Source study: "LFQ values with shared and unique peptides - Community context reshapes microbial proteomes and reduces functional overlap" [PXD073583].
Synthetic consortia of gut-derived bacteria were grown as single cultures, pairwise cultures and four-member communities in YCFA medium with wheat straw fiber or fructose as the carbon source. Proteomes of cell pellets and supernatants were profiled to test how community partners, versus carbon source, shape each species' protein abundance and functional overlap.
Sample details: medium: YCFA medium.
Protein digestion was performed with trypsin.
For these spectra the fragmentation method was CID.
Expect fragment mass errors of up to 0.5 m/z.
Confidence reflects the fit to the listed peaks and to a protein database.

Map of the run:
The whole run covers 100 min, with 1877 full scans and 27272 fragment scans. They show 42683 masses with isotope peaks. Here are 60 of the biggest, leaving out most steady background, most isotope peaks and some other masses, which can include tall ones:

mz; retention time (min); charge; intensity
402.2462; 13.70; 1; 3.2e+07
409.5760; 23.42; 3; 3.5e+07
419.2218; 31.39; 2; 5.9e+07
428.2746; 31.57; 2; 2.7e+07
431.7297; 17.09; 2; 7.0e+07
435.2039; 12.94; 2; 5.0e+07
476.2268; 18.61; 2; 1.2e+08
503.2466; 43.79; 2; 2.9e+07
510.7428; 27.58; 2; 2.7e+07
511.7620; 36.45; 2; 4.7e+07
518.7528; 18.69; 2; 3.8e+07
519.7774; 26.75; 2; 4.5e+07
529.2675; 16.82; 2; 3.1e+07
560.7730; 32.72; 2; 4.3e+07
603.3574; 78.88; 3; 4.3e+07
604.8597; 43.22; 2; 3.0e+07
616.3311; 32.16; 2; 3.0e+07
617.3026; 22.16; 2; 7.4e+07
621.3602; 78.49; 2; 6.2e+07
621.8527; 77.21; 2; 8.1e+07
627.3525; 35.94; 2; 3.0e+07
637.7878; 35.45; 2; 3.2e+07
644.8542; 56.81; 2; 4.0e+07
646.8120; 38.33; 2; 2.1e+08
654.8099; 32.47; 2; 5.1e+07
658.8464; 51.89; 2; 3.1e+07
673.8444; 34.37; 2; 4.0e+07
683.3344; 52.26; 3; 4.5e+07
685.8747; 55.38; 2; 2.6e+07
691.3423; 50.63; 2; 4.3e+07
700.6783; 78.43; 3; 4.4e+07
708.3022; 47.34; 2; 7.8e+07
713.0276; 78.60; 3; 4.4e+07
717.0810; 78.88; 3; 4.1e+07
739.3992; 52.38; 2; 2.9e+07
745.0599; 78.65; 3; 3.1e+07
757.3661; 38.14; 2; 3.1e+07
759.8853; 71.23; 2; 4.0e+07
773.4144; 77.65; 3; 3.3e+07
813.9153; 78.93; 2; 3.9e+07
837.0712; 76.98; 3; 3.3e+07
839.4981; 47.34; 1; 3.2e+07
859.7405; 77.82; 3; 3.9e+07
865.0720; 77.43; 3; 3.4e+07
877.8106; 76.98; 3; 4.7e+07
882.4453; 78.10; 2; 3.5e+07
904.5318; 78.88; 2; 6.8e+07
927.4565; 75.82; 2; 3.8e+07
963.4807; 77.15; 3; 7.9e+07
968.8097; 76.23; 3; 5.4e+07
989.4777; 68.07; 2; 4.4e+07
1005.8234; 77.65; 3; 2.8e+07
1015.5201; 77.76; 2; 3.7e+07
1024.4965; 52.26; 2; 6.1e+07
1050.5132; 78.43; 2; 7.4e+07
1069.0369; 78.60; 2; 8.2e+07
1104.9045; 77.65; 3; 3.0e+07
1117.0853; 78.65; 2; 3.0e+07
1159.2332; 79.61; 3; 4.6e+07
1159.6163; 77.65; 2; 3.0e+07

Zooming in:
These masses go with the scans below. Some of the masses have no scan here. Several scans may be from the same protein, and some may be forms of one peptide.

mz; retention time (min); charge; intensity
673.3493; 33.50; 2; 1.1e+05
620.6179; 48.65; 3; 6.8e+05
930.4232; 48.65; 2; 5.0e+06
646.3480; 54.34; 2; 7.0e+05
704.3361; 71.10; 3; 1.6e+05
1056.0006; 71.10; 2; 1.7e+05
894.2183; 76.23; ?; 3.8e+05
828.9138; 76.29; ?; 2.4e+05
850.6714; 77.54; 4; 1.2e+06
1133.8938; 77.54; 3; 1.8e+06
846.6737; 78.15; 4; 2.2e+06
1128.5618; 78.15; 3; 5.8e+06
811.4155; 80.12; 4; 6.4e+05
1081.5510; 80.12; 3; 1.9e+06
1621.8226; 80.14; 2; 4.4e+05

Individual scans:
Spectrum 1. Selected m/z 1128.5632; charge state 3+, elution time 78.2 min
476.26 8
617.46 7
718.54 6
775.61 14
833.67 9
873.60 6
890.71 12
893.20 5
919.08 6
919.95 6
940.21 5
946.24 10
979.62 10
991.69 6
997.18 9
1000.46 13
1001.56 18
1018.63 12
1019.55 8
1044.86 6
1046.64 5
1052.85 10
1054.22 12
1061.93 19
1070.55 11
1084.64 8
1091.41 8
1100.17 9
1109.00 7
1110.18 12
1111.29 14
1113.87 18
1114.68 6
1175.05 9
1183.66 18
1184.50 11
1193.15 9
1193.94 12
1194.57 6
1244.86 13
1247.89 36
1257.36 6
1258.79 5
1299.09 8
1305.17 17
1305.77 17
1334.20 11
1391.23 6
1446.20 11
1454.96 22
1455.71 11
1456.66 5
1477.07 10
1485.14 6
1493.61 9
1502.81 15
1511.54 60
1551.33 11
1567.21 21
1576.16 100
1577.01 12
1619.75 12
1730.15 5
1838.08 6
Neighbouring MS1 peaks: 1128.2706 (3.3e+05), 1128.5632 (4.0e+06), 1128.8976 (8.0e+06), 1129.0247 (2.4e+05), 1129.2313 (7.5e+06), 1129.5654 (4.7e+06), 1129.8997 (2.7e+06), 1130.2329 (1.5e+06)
Top hit: IFEQLQADSLKEEGTFAMTLIQDGNQIESK 0.90
Peaks accounted for:
476.26 8 y4
617.46 7 unknown
718.54 6 y6
775.61 14 y7
833.67 9 unknown
873.60 6 y8-NH3
890.71 12 y8
893.20 5 unknown
919.08 6 unknown
919.95 6 unknown
940.21 5 unknown
946.24 10 unknown
979.62 10 unknown
991.69 6 y18 2+
997.18 9 unknown
1000.46 13 unknown
1001.56 18 y9-NH3
1018.63 12 y9
1019.55 8 y9 isotope
1044.86 6 unknown
1046.64 5 unknown
1052.85 10 unknown
1054.22 12 unknown
1061.93 19 b19-H2O 2+
1070.55 11 b19 2+
1084.64 8 unknown
1091.41 8 unknown
1100.17 9 unknown
1109.00 7 unknown
1110.18 12 unknown
1111.29 14 y20-H2O 2+
1113.87 18 y10-H2O
1114.68 6 unknown
1175.05 9 b21-H2O 2+
1183.66 18 b21 2+
1184.50 11 unknown
1193.15 9 unknown
1193.94 12 unknown
1194.57 6 unknown
1244.86 13 y11
1247.89 36 b22 2+
1257.36 6 unknown
1258.79 5 unknown
1299.09 8 unknown
1305.17 17 unknown
1305.77 17 unknown
1334.20 11 unknown
1391.23 6 unknown
1446.20 11 unknown
1454.96 22 b26 2+
1455.71 11 unknown
1456.66 5 unknown
1477.07 10 y13
1485.14 6 unknown
1493.61 9 unknown
1502.81 15 unknown
1511.54 60 b27 2+
1551.33 11 unknown
1567.21 21 b28-H2O 2+
1576.16 100 b28 2+
1577.01 12 unknown
1619.75 12 b29 2+
1730.15 5 unknown
1838.08 6 unknown

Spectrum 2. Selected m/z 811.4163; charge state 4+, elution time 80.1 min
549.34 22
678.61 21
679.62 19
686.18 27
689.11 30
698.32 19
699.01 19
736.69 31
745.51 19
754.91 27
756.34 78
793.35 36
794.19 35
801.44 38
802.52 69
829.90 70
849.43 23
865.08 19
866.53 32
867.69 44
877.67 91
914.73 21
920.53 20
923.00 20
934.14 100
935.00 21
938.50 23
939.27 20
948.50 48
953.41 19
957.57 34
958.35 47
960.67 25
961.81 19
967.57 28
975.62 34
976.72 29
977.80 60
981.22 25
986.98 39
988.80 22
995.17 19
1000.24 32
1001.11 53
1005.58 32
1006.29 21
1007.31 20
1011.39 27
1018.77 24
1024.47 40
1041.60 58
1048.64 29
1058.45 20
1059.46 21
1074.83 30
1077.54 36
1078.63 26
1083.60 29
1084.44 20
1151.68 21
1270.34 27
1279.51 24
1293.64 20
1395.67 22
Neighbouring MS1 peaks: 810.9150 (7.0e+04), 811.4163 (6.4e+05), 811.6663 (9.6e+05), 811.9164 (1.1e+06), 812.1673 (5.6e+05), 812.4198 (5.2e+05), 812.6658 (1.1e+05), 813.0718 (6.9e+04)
Top hit: TALPLFIEYLQSIDPSYTLEFDWQQPK 0.90
Peaks accounted for:
549.34 22 unknown
678.61 21 unknown
679.62 19 unknown
686.18 27 y5
689.11 30 unknown
698.32 19 unknown
699.01 19 unknown
736.69 31 b13-H2O 2+
745.51 19 b13 2+
754.91 27 unknown
756.34 78 b7
793.35 36 unknown
794.19 35 unknown
801.44 38 y6
802.52 69 unknown
829.90 70 unknown
849.43 23 unknown
865.08 19 unknown
866.53 32 unknown
867.69 44 unknown
877.67 91 y14 2+
914.73 21 unknown
920.53 20 unknown
923.00 20 unknown
934.14 100 y15 2+
935.00 21 unknown
938.50 23 unknown
939.27 20 unknown
948.50 48 y7
953.41 19 unknown
957.57 34 unknown
958.35 47 unknown
960.67 25 unknown
961.81 19 unknown
967.57 28 b17-H2O 2+
975.62 34 unknown
976.72 29 unknown
977.80 60 y16 2+
981.22 25 unknown
986.98 39 unknown
988.80 22 unknown
995.17 19 unknown
1000.24 32 unknown
1001.11 53 unknown
1005.58 32 unknown
1006.29 21 unknown
1007.31 20 unknown
1011.39 27 unknown
1018.77 24 unknown
1024.47 40 unknown
1041.60 58 y17 2+
1048.64 29 b9
1058.45 20 unknown
1059.46 21 y8-H2O
1074.83 30 b19-H2O 2+
1077.54 36 y8
1078.63 26 y8 isotope
1083.60 29 b19 2+
1084.44 20 unknown
1151.68 21 unknown
1270.34 27 b22-H2O 2+
1279.51 24 b22 2+
1293.64 20 unknown
1395.67 22 unknown

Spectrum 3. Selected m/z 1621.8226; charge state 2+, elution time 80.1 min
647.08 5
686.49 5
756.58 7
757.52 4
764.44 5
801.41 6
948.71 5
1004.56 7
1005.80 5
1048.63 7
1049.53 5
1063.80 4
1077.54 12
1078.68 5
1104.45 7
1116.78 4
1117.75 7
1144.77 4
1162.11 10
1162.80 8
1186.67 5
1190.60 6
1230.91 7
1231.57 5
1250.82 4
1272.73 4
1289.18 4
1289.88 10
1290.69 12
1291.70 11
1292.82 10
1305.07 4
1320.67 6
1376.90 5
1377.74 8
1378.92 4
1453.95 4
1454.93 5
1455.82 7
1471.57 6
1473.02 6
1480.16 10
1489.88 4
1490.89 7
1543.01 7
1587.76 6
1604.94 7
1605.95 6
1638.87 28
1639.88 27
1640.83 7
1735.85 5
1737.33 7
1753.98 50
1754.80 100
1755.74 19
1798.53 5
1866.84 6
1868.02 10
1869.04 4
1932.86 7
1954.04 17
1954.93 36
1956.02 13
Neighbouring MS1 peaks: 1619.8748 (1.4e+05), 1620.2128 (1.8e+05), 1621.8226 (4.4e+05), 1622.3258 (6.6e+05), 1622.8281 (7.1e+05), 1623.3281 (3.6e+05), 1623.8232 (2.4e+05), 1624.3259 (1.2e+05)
Same neutral mass as scan 2, at another charge and at about the same time. Shared peaks include that scan's b7, b9, y5, y6 and y8.
Top hit: TALPLFIEYLQSIDPSYTLEFDWQQPK 0.99
Peaks accounted for:
647.08 5 unknown
686.49 5 y5
756.58 7 b7
757.52 4 b7 isotope
764.44 5 unknown
801.41 6 y6
948.71 5 unknown
1004.56 7 unknown
1005.80 5 unknown
1048.63 7 b9
1049.53 5 b9 isotope
1063.80 4 unknown
1077.54 12 y8
1078.68 5 y8 isotope
1104.45 7 unknown
1116.78 4 unknown
1117.75 7 unknown
1144.77 4 b10-NH3
1162.11 10 unknown
1162.80 8 unknown
1186.67 5 unknown
1190.60 6 y9
1230.91 7 unknown
1231.57 5 unknown
1250.82 4 unknown
1272.73 4 b11-NH3
1289.18 4 unknown
1289.88 10 b11
1290.69 12 unknown
1291.70 11 y10
1292.82 10 y10 isotope
1305.07 4 unknown
1320.67 6 unknown
1376.90 5 b12
1377.74 8 unknown
1378.92 4 unknown
1453.95 4 unknown
1454.93 5 y11
1455.82 7 unknown
1471.57 6 unknown
1473.02 6 b13-NH3
1480.16 10 unknown
1489.88 4 b13
1490.89 7 unknown
1543.01 7 unknown
1587.76 6 unknown
1604.94 7 b14
1605.95 6 b14 isotope
1638.87 28 y13
1639.88 27 y13 isotope
1640.83 7 unknown
1735.85 5 y14-H2O
1737.33 7 unknown
1753.98 50 y14
1754.80 100 unknown
1755.74 19 unknown
1798.53 5 unknown
1866.84 6 unknown
1868.02 10 unknown
1869.04 4 unknown
1932.86 7 unknown
1954.04 17 y16
1954.93 36 unknown
1956.02 13 unknown

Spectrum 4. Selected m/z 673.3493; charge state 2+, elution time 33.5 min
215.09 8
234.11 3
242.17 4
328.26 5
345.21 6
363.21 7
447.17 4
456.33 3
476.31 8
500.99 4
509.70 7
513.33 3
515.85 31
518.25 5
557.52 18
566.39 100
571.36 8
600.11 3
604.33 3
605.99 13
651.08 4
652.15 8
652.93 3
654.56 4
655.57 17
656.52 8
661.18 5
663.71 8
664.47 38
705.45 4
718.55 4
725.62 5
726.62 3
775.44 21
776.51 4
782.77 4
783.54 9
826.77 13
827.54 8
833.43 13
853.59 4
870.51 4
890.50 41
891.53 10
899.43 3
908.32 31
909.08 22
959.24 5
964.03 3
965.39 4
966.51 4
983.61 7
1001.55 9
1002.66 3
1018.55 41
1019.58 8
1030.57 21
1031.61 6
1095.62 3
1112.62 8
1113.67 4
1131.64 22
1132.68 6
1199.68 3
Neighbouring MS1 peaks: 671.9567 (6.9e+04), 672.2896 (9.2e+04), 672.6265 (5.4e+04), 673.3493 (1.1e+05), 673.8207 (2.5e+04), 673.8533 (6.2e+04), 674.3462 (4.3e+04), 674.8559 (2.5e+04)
Against scan 1, this peptide measures about 2037.98 Da lighter. Recurring here: scan 1's y4, y6, y7, y8 and y9.
Top hit: TLIQDGNQIESK 0.99
Peaks accounted for:
215.09 8 b2
234.11 3 y2
242.17 4 unknown
328.26 5 b3
345.21 6 y3-H2O
363.21 7 y3
447.17 4 unknown
456.33 3 b4
476.31 8 y4
500.99 4 unknown
509.70 7 unknown
513.33 3 unknown
515.85 31 unknown
518.25 5 unknown
557.52 18 y10-H2O 2+
566.39 100 y10 2+
571.36 8 b5
600.11 3 unknown
604.33 3 y5
605.99 13 unknown
651.08 4 unknown
652.15 8 unknown
652.93 3 unknown
654.56 4 unknown
655.57 17 unknown
656.52 8 unknown
661.18 5 unknown
663.71 8 unknown
664.47 38 prec-H2O 2+
705.45 4 unknown
718.55 4 y6
725.62 5 unknown
726.62 3 unknown
775.44 21 y7
776.51 4 y7 isotope
782.77 4 unknown
783.54 9 unknown
826.77 13 unknown
827.54 8 unknown
833.43 13 unknown
853.59 4 unknown
870.51 4 b8
890.50 41 y8
891.53 10 y8 isotope
899.43 3 unknown
908.32 31 unknown
909.08 22 unknown
959.24 5 unknown
964.03 3 unknown
965.39 4 unknown
966.51 4 unknown
983.61 7 b9
1001.55 9 y9-NH3
1002.66 3 y9-NH3 isotope
1018.55 41 y9
1019.58 8 y9 isotope
1030.57 21 unknown
1031.61 6 unknown
1095.62 3 b10-NH3
1112.62 8 b10
1113.67 4 unknown
1131.64 22 y10
1132.68 6 y10 isotope
1199.68 3 b11

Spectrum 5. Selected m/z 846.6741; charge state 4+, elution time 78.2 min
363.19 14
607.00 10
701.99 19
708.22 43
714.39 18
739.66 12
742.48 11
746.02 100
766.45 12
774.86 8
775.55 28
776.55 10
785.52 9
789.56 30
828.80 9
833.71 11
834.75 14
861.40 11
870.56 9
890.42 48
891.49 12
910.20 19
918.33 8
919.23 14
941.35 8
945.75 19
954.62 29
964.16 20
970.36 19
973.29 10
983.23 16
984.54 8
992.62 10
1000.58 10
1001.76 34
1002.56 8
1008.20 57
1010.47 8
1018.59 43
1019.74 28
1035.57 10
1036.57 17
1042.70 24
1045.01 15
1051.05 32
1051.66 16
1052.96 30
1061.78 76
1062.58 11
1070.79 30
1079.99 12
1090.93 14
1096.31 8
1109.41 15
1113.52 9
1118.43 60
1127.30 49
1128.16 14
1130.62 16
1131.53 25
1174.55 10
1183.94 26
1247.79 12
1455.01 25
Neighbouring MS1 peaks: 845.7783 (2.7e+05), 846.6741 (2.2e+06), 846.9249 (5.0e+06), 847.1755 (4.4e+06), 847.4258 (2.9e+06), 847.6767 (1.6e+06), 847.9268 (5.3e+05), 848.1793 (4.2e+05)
The same neutral mass as scan 1, in a different charge state and at about the same time. The peaks in common include that scan's b19 2+, b21 2+, b22 2+, b26 2+, y7, y8 and y9.
Top hit: IFEQLQADSLKEEGTFAMTLIQDGNQIESK 0.99
Peaks accounted for:
363.19 14 y3
607.00 10 unknown
701.99 19 b12 2+
708.22 43 unknown
714.39 18 unknown
739.66 12 unknown
742.48 11 b6-NH3
746.02 100 unknown
766.45 12 b13 2+
774.86 8 unknown
775.55 28 y7
776.55 10 y7 isotope
785.52 9 unknown
789.56 30 unknown
828.80 9 unknown
833.71 11 unknown
834.75 14 unknown
861.40 11 unknown
870.56 9 unknown
890.42 48 y8
891.49 12 y8 isotope
910.20 19 b16-H2O 2+
918.33 8 unknown
919.23 14 b16 2+
941.35 8 unknown
945.75 19 b8 or b17-H2O 2+
954.62 29 b17 2+
964.16 20 unknown
970.36 19 unknown
973.29 10 unknown
983.23 16 unknown
984.54 8 unknown
992.62 10 unknown
1000.58 10 y9-H2O
1001.76 34 unknown
1002.56 8 unknown
1008.20 57 unknown
1010.47 8 unknown
1018.59 43 y9
1019.74 28 y9 isotope
1035.57 10 unknown
1036.57 17 unknown
1042.70 24 unknown
1045.01 15 unknown
1051.05 32 unknown
1051.66 16 unknown
1052.96 30 unknown
1061.78 76 b19-H2O 2+
1062.58 11 unknown
1070.79 30 b19 2+
1079.99 12 unknown
1090.93 14 unknown
1096.31 8 unknown
1109.41 15 unknown
1113.52 9 unknown
1118.43 60 b20-H2O 2+
1127.30 49 b20 2+
1128.16 14 unknown
1130.62 16 unknown
1131.53 25 y10
1174.55 10 unknown
1183.94 26 b21 2+
1247.79 12 b22 2+
1455.01 25 b26 2+

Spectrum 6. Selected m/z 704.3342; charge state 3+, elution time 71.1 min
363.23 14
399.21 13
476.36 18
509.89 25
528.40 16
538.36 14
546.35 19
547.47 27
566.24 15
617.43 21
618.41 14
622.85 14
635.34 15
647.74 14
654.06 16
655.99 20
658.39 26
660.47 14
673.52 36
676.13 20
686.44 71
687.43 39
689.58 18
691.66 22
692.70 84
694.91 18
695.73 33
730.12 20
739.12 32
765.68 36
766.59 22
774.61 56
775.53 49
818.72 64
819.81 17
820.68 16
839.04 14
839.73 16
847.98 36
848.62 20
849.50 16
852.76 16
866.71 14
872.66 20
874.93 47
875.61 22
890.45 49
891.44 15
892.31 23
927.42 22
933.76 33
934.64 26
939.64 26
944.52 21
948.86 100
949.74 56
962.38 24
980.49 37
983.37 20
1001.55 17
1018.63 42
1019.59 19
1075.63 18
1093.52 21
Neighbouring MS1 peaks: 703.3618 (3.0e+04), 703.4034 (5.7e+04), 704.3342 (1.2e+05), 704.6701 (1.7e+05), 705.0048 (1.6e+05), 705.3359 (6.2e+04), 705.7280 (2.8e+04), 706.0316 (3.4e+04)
Compared with scan 4, the neutral mass is about 765.30 Da heavier. Shared peaks include scan 4's y3, y4, y8, y9 and y10 2+. Shifted by that mass: that scan's b2 to 980.49 (b9 here), b3 to 1093.52 (b10 here).
Top hit: EEGTFAMTLIQDGNQIESK 0.99
Peaks accounted for:
363.23 14 y3
399.21 13 b4-H2O
476.36 18 y4
509.89 25 y9 2+
528.40 16 unknown
538.36 14 unknown
546.35 19 b5-H2O
547.47 27 b10 2+
566.24 15 y10 2+
617.43 21 b6-H2O
618.41 14 unknown
622.85 14 y11 2+
635.34 15 b6
647.74 14 unknown
654.06 16 unknown
655.99 20 unknown
658.39 26 unknown
660.47 14 unknown
673.52 36 y12 2+
676.13 20 unknown
686.44 71 unknown
687.43 39 unknown
689.58 18 unknown
691.66 22 unknown
692.70 84 unknown
694.91 18 unknown
695.73 33 unknown
730.12 20 unknown
739.12 32 y13 2+
765.68 36 unknown
766.59 22 unknown
774.61 56 y14 2+
775.53 49 unknown
818.72 64 b15 2+
819.81 17 unknown
820.68 16 unknown
839.04 14 unknown
839.73 16 unknown
847.98 36 y15 2+
848.62 20 unknown
849.50 16 unknown
852.76 16 unknown
866.71 14 unknown
872.66 20 unknown
874.93 47 b16 2+
875.61 22 unknown
890.45 49 y8
891.44 15 y8 isotope
892.31 23 unknown
927.42 22 y17 2+
933.76 33 unknown
934.64 26 unknown
939.64 26 b17 2+
944.52 21 unknown
948.86 100 unknown
949.74 56 unknown
962.38 24 unknown
980.49 37 b9
983.37 20 unknown
1001.55 17 unknown
1018.63 42 y9
1019.59 19 y9 isotope
1075.63 18 unknown
1093.52 21 b10

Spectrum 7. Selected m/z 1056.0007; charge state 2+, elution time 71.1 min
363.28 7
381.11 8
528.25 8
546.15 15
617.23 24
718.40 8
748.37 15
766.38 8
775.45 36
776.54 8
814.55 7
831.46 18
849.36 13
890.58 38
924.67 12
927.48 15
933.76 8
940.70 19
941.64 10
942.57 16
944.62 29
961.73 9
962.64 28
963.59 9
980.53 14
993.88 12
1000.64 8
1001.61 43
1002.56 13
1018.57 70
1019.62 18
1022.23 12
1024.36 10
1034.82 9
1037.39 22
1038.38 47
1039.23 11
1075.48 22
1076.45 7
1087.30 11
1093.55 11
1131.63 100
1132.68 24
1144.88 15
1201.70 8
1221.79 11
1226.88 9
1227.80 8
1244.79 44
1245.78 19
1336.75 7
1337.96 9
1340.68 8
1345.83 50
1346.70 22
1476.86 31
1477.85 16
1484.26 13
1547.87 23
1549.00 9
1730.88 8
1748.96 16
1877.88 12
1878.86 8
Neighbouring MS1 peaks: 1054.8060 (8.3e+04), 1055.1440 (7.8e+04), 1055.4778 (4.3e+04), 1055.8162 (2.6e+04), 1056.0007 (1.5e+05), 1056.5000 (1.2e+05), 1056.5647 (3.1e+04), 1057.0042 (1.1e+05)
The same neutral mass as scan 6, at another charge and at about the same time. Recurring here: scan 6's b9, b10, y3, y8 and y9.
Top hit: EEGTFAMTLIQDGNQIESK 0.99
Peaks accounted for:
363.28 7 y3
381.11 8 unknown
528.25 8 unknown
546.15 15 unknown
617.23 24 unknown
718.40 8 y6
748.37 15 b7-H2O
766.38 8 b7
775.45 36 y7
776.54 8 y7 isotope
814.55 7 unknown
831.46 18 unknown
849.36 13 unknown
890.58 38 y8
924.67 12 unknown
927.48 15 unknown
933.76 8 unknown
940.70 19 unknown
941.64 10 unknown
942.57 16 unknown
944.62 29 unknown
961.73 9 unknown
962.64 28 b9-H2O
963.59 9 b9-H2O isotope
980.53 14 b9
993.88 12 unknown
1000.64 8 y9-H2O
1001.61 43 y9-NH3
1002.56 13 y9-NH3 isotope
1018.57 70 y9
1019.62 18 y9 isotope
1022.23 12 unknown
1024.36 10 unknown
1034.82 9 unknown
1037.39 22 unknown
1038.38 47 unknown
1039.23 11 unknown
1075.48 22 unknown
1076.45 7 unknown
1087.30 11 unknown
1093.55 11 b10
1131.63 100 y10
1132.68 24 y10 isotope
1144.88 15 unknown
1201.70 8 unknown
1221.79 11 b11
1226.88 9 unknown
1227.80 8 unknown
1244.79 44 y11
1245.78 19 y11 isotope
1336.75 7 b12
1337.96 9 unknown
1340.68 8 unknown
1345.83 50 y12
1346.70 22 y12 isotope
1476.86 31 y13
1477.85 16 y13 isotope
1484.26 13 unknown
1547.87 23 y14
1549.00 9 y14 isotope
1730.88 8 b16-H2O
1748.96 16 b16
1877.88 12 b17
1878.86 8 b17 isotope

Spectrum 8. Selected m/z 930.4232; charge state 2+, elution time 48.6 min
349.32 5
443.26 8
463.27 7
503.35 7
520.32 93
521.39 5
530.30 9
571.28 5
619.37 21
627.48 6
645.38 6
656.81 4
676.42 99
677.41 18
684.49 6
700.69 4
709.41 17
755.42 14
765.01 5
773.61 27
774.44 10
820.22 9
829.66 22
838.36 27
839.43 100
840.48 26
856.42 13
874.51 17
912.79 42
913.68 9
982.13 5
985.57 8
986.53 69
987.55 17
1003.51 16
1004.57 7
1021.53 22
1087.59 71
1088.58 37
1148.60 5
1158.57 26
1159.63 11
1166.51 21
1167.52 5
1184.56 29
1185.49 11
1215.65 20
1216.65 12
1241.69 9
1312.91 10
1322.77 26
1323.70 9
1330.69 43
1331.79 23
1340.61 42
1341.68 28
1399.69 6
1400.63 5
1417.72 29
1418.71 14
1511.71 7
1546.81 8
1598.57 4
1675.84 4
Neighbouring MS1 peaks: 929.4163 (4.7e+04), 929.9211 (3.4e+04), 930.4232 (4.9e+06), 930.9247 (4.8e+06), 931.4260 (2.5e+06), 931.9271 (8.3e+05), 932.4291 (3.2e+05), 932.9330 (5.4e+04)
Top hit: AIEESN[+0.9840]GATFYGVGNSSR 0.99
Peaks accounted for:
349.32 5 y3
443.26 8 b4
463.27 7 y4
503.35 7 y5-NH3
520.32 93 y5
521.39 5 y5 isotope
530.30 9 b5
571.28 5 unknown
619.37 21 y6
627.48 6 b6-H2O
645.38 6 b6
656.81 4 y13-H2O 2+
676.42 99 y7
677.41 18 y7 isotope
684.49 6 b7-H2O
700.69 4 unknown
709.41 17 y14 2+
755.42 14 b8-H2O
765.01 5 y15-H2O 2+
773.61 27 unknown
774.44 10 unknown
820.22 9 unknown
829.66 22 y16-H2O 2+
838.36 27 y16 2+
839.43 100 y8
840.48 26 y8 isotope
856.42 13 b9-H2O
874.51 17 b9
912.79 42 unknown
913.68 9 unknown
982.13 5 unknown
985.57 8 unknown
986.53 69 y9
987.55 17 y9 isotope
1003.51 16 b10-H2O
1004.57 7 unknown
1021.53 22 b10
1087.59 71 y10
1088.58 37 y10 isotope
1148.60 5 unknown
1158.57 26 y11
1159.63 11 y11 isotope
1166.51 21 b11-H2O
1167.52 5 unknown
1184.56 29 b11
1185.49 11 b11 isotope
1215.65 20 y12
1216.65 12 y12 isotope
1241.69 9 b12
1312.91 10 unknown
1322.77 26 unknown
1323.70 9 unknown
1330.69 43 y13
1331.79 23 y13 isotope
1340.61 42 b13
1341.68 28 b13 isotope
1399.69 6 y14-H2O
1400.63 5 unknown
1417.72 29 y14
1418.71 14 y14 isotope
1511.71 7 b15
1546.81 8 y15
1598.57 4 unknown
1675.84 4 y16

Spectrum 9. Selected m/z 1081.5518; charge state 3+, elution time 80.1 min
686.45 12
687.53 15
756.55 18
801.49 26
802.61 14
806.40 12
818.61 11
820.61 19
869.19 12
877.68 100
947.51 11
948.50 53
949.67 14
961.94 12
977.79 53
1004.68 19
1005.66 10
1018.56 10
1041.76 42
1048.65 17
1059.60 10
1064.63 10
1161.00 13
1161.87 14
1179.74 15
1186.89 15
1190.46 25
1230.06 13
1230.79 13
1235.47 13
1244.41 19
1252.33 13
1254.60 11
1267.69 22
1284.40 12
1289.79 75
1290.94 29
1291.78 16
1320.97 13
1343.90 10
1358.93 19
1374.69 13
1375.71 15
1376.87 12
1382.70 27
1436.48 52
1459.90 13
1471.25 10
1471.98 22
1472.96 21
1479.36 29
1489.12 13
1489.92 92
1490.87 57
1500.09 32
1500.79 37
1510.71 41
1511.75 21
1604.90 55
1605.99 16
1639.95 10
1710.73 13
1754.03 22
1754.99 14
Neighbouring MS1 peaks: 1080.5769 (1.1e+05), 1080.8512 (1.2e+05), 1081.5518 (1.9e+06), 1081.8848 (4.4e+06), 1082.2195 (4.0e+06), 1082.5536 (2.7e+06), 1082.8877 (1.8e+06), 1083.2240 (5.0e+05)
The same neutral mass as scan 2, in a different charge state and at about the same time. The peaks in common include scan 2's b7, b9, y5, y6, y7, y14 2+, y16 2+ and y17 2+.
Top hit: TALPLFIEYLQSIDPSYTLEFDWQQPK 0.99
Peaks accounted for:
686.45 12 y5
687.53 15 unknown
756.55 18 b7
801.49 26 y6
802.61 14 y6 isotope
806.40 12 unknown
818.61 11 unknown
820.61 19 unknown
869.19 12 unknown
877.68 100 y14 2+
947.51 11 unknown
948.50 53 y7
949.67 14 y7 isotope
961.94 12 unknown
977.79 53 y16 2+
1004.68 19 unknown
1005.66 10 unknown
1018.56 10 unknown
1041.76 42 y17 2+
1048.65 17 b9
1059.60 10 y8-H2O
1064.63 10 unknown
1161.00 13 unknown
1161.87 14 unknown
1179.74 15 y19 2+
1186.89 15 unknown
1190.46 25 unknown
1230.06 13 unknown
1230.79 13 unknown
1235.47 13 unknown
1244.41 19 y20 2+
1252.33 13 unknown
1254.60 11 unknown
1267.69 22 unknown
1284.40 12 unknown
1289.79 75 b11
1290.94 29 b11 isotope
1291.78 16 unknown
1320.97 13 unknown
1343.90 10 unknown
1358.93 19 unknown
1374.69 13 unknown
1375.71 15 unknown
1376.87 12 unknown
1382.70 27 unknown
1436.48 52 b24 2+
1459.90 13 unknown
1471.25 10 unknown
1471.98 22 unknown
1472.96 21 unknown
1479.36 29 y24 2+
1489.12 13 unknown
1489.92 92 b13
1490.87 57 b13 isotope
1500.09 32 b25 2+
1500.79 37 unknown
1510.71 41 unknown
1511.75 21 unknown
1604.90 55 b14
1605.99 16 b14 isotope
1639.95 10 unknown
1710.73 13 unknown
1754.03 22 unknown
1754.99 14 unknown

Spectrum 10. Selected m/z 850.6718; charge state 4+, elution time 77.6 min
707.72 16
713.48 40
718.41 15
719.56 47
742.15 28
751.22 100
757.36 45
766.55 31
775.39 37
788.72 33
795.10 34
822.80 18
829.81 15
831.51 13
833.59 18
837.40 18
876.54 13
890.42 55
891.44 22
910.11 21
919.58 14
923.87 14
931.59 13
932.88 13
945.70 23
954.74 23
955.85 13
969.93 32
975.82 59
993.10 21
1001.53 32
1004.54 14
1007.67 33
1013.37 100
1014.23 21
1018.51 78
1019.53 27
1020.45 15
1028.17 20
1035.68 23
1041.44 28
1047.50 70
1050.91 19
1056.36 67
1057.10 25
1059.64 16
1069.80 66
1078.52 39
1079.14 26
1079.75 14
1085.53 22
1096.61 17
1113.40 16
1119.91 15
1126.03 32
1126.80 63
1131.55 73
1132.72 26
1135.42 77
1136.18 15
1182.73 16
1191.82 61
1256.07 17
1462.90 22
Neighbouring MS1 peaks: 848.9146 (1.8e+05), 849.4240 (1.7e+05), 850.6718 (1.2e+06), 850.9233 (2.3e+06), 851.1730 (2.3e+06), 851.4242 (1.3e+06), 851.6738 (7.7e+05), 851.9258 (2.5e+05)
Relative to scan 1, this peptide measures about 15.99 Da heavier. Shared peaks include scan 1's y6, y7, y8 and y9. Shifted by that mass, divided by the ion's charge: that scan's b19 2+ to 1078.52, b21 2+ to 1191.82, b22 2+ to 1256.07, b26 2+ to 1462.90.
Top hit: IFEQLQADSLKEEGTFAM[+15.9949]TLIQDGNQIESK 0.99
Peaks accounted for:
707.72 16 unknown
713.48 40 unknown
718.41 15 y6
719.56 47 unknown
742.15 28 unknown
751.22 100 unknown
757.36 45 unknown
766.55 31 b13 2+
775.39 37 y7
788.72 33 unknown
795.10 34 b14 2+
822.80 18 unknown
829.81 15 unknown
831.51 13 unknown
833.59 18 unknown
837.40 18 unknown
876.54 13 unknown
890.42 55 y8
891.44 22 y8 isotope
910.11 21 b16-H2O 2+
919.58 14 unknown
923.87 14 unknown
931.59 13 unknown
932.88 13 unknown
945.70 23 b17-H2O 2+ or b8
954.74 23 b17 2+
955.85 13 unknown
969.93 32 unknown
975.82 59 unknown
993.10 21 unknown
1001.53 32 unknown
1004.54 14 a9 or y27 3+
1007.67 33 unknown
1013.37 100 unknown
1014.23 21 unknown
1018.51 78 y9
1019.53 27 y9 isotope
1020.45 15 unknown
1028.17 20 b18 2+
1035.68 23 unknown
1041.44 28 unknown
1047.50 70 y28 3+
1050.91 19 unknown
1056.36 67 unknown
1057.10 25 unknown
1059.64 16 unknown
1069.80 66 unknown
1078.52 39 b19 2+
1079.14 26 unknown
1079.75 14 unknown
1085.53 22 unknown
1096.61 17 unknown
1113.40 16 unknown
1119.91 15 unknown
1126.03 32 unknown
1126.80 63 unknown
1131.55 73 y10
1132.72 26 y10 isotope
1135.42 77 b20 2+
1136.18 15 unknown
1182.73 16 b21-H2O 2+
1191.82 61 b21 2+
1256.07 17 b22 2+
1462.90 22 b26 2+

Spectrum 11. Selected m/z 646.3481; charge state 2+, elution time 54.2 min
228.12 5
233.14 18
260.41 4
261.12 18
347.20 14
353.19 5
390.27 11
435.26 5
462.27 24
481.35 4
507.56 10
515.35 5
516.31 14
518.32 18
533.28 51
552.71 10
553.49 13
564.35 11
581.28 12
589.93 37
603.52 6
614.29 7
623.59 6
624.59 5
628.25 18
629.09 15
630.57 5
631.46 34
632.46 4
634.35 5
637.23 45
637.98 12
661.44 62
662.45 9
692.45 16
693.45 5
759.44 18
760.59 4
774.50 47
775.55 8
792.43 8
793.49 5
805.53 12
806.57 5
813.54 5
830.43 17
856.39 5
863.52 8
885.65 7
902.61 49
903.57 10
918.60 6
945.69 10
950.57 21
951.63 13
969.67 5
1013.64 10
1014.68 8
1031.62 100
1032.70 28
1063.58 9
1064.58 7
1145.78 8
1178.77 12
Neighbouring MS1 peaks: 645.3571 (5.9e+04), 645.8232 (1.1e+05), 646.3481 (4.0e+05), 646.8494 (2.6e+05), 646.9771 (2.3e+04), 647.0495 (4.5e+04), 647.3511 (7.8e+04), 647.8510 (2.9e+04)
Top hit: IFEQLQADSLK 0.99
Peaks accounted for:
228.12 5 unknown
233.14 18 a2
260.41 4 y2
261.12 18 b2
347.20 14 y3
353.19 5 unknown
390.27 11 b3
435.26 5 unknown
462.27 24 y4
481.35 4 unknown
507.56 10 unknown
515.35 5 y5-H2O
516.31 14 y9 2+ or y5-NH3
518.32 18 b4
533.28 51 y5
552.71 10 unknown
553.49 13 unknown
564.35 11 unknown
581.28 12 unknown
589.93 37 y10 2+
603.52 6 unknown
614.29 7 b5-NH3
623.59 6 unknown
624.59 5 unknown
628.25 18 unknown
629.09 15 unknown
630.57 5 unknown
631.46 34 b5
632.46 4 b5 isotope
634.35 5 unknown
637.23 45 prec-H2O 2+
637.98 12 unknown
661.44 62 y6
662.45 9 y6 isotope
692.45 16 unknown
693.45 5 unknown
759.44 18 b6
760.59 4 b6 isotope
774.50 47 y7
775.55 8 y7 isotope
792.43 8 unknown
793.49 5 unknown
805.53 12 unknown
806.57 5 unknown
813.54 5 b7-NH3
830.43 17 b7
856.39 5 unknown
863.52 8 unknown
885.65 7 y8-NH3
902.61 49 y8
903.57 10 y8 isotope
918.60 6 unknown
945.69 10 b8
950.57 21 unknown
951.63 13 unknown
969.67 5 unknown
1013.64 10 y9-H2O
1014.68 8 y9-H2O isotope
1031.62 100 y9
1032.70 28 unknown
1063.58 9 unknown
1064.58 7 unknown
1145.78 8 b10
1178.77 12 y10

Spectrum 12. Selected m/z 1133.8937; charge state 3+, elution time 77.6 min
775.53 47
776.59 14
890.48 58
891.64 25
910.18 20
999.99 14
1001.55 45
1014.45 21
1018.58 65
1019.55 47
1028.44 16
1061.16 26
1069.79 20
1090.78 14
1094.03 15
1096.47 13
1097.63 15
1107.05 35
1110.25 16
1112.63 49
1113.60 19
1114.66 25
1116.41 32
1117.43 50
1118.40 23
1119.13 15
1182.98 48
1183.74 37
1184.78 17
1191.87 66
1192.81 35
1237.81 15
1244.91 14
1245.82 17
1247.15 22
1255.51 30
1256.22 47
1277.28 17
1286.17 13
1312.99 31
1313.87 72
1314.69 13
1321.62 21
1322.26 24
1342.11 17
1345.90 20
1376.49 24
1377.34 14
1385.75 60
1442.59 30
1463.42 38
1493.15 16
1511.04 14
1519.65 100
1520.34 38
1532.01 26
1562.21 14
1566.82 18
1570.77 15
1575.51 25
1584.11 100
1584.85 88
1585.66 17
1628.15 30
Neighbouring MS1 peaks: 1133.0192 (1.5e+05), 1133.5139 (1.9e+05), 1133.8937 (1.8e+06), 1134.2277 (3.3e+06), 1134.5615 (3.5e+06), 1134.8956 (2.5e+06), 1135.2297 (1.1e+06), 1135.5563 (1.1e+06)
Same neutral mass as scan 10, in a different charge state and at about the same time. Recurring here: that scan's b18 2+, b21 2+, y7, y8 and y9.
Top hit: IFEQLQADSLKEEGTFAM[+15.9949]TLIQDGNQIESK 0.90
Peaks accounted for:
775.53 47 y7
776.59 14 y7 isotope
890.48 58 y8
891.64 25 y8 isotope
910.18 20 b16-H2O 2+
999.99 14 unknown
1001.55 45 unknown
1014.45 21 unknown
1018.58 65 y9
1019.55 47 y9 isotope
1028.44 16 b18 2+
1061.16 26 unknown
1069.79 20 b19-H2O 2+
1090.78 14 unknown
1094.03 15 unknown
1096.47 13 y29 3+
1097.63 15 unknown
1107.05 35 unknown
1110.25 16 unknown
1112.63 49 unknown
1113.60 19 unknown
1114.66 25 y10-NH3
1116.41 32 unknown
1117.43 50 unknown
1118.40 23 unknown
1119.13 15 unknown
1182.98 48 unknown
1183.74 37 unknown
1184.78 17 unknown
1191.87 66 b21 2+
1192.81 35 unknown
1237.81 15 unknown
1244.91 14 y11
1245.82 17 unknown
1247.15 22 unknown
1255.51 30 b22 2+
1256.22 47 unknown
1277.28 17 unknown
1286.17 13 unknown
1312.99 31 unknown
1313.87 72 unknown
1314.69 13 unknown
1321.62 21 y24 2+
1322.26 24 unknown
1342.11 17 b24 2+
1345.90 20 y12
1376.49 24 unknown
1377.34 14 unknown
1385.75 60 unknown
1442.59 30 unknown
1463.42 38 unknown
1493.15 16 unknown
1511.04 14 unknown
1519.65 100 b27 2+
1520.34 38 unknown
1532.01 26 b13
1562.21 14 unknown
1566.82 18 unknown
1570.77 15 unknown
1575.51 25 unknown
1584.11 100 b28 2+
1584.85 88 unknown
1585.66 17 unknown
1628.15 30 unknown

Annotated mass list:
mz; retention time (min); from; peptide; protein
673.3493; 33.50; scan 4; TLIQDGNQIESK; ABC-type glycerol-3-phosphate transport system, substrate-binding protein (A0A1M6DAI9)
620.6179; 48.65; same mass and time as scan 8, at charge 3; AIEESN[+0.9840]GATFYGVGNSSR; ABC-type glycerol-3-phosphate transport system, substrate-binding protein (A0A1M6DAI9)
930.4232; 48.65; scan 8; AIEESN[+0.9840]GATFYGVGNSSR; ABC-type glycerol-3-phosphate transport system, substrate-binding protein (A0A1M6DAI9)
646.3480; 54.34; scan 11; IFEQLQADSLK; ABC-type glycerol-3-phosphate transport system, substrate-binding protein (A0A1M6DAI9)
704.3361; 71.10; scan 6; EEGTFAMTLIQDGNQIESK; ABC-type glycerol-3-phosphate transport system, substrate-binding protein (A0A1M6DAI9)
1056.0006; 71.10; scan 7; EEGTFAMTLIQDGNQIESK; ABC-type glycerol-3-phosphate transport system, substrate-binding protein (A0A1M6DAI9)
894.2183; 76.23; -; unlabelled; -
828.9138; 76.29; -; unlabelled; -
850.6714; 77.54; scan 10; IFEQLQADSLKEEGTFAM[+15.9949]TLIQDGNQIESK; ABC-type glycerol-3-phosphate transport system, substrate-binding protein (A0A1M6DAI9)
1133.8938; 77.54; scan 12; IFEQLQADSLKEEGTFAM[+15.9949]TLIQDGNQIESK; ABC-type glycerol-3-phosphate transport system, substrate-binding protein (A0A1M6DAI9)
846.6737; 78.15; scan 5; IFEQLQADSLKEEGTFAMTLIQDGNQIESK; ABC-type glycerol-3-phosphate transport system, substrate-binding protein (A0A1M6DAI9)
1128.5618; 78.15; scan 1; IFEQLQADSLKEEGTFAMTLIQDGNQIESK; ABC-type glycerol-3-phosphate transport system, substrate-binding protein (A0A1M6DAI9)
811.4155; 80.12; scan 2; TALPLFIEYLQSIDPSYTLEFDWQQPK; ABC-type glycerol-3-phosphate transport system, substrate-binding protein (A0A1M6DAI9)
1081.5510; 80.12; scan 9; TALPLFIEYLQSIDPSYTLEFDWQQPK; ABC-type glycerol-3-phosphate transport system, substrate-binding protein (A0A1M6DAI9)
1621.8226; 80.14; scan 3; TALPLFIEYLQSIDPSYTLEFDWQQPK; ABC-type glycerol-3-phosphate transport system, substrate-binding protein (A0A1M6DAI9)

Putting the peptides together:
- Scans 1, 2, 3, 4, 5, 6, 7, 8, 9, 10, 11 and 12: 6 peptides of ABC-type glycerol-3-phosphate transport system, substrate-binding protein (SAMN02745229_03482, A0A1M6DAI9, Butyrivibrio fibrisolvens). These scans cover residues 82-99, 102-128 and 132-161 of its 477 residues.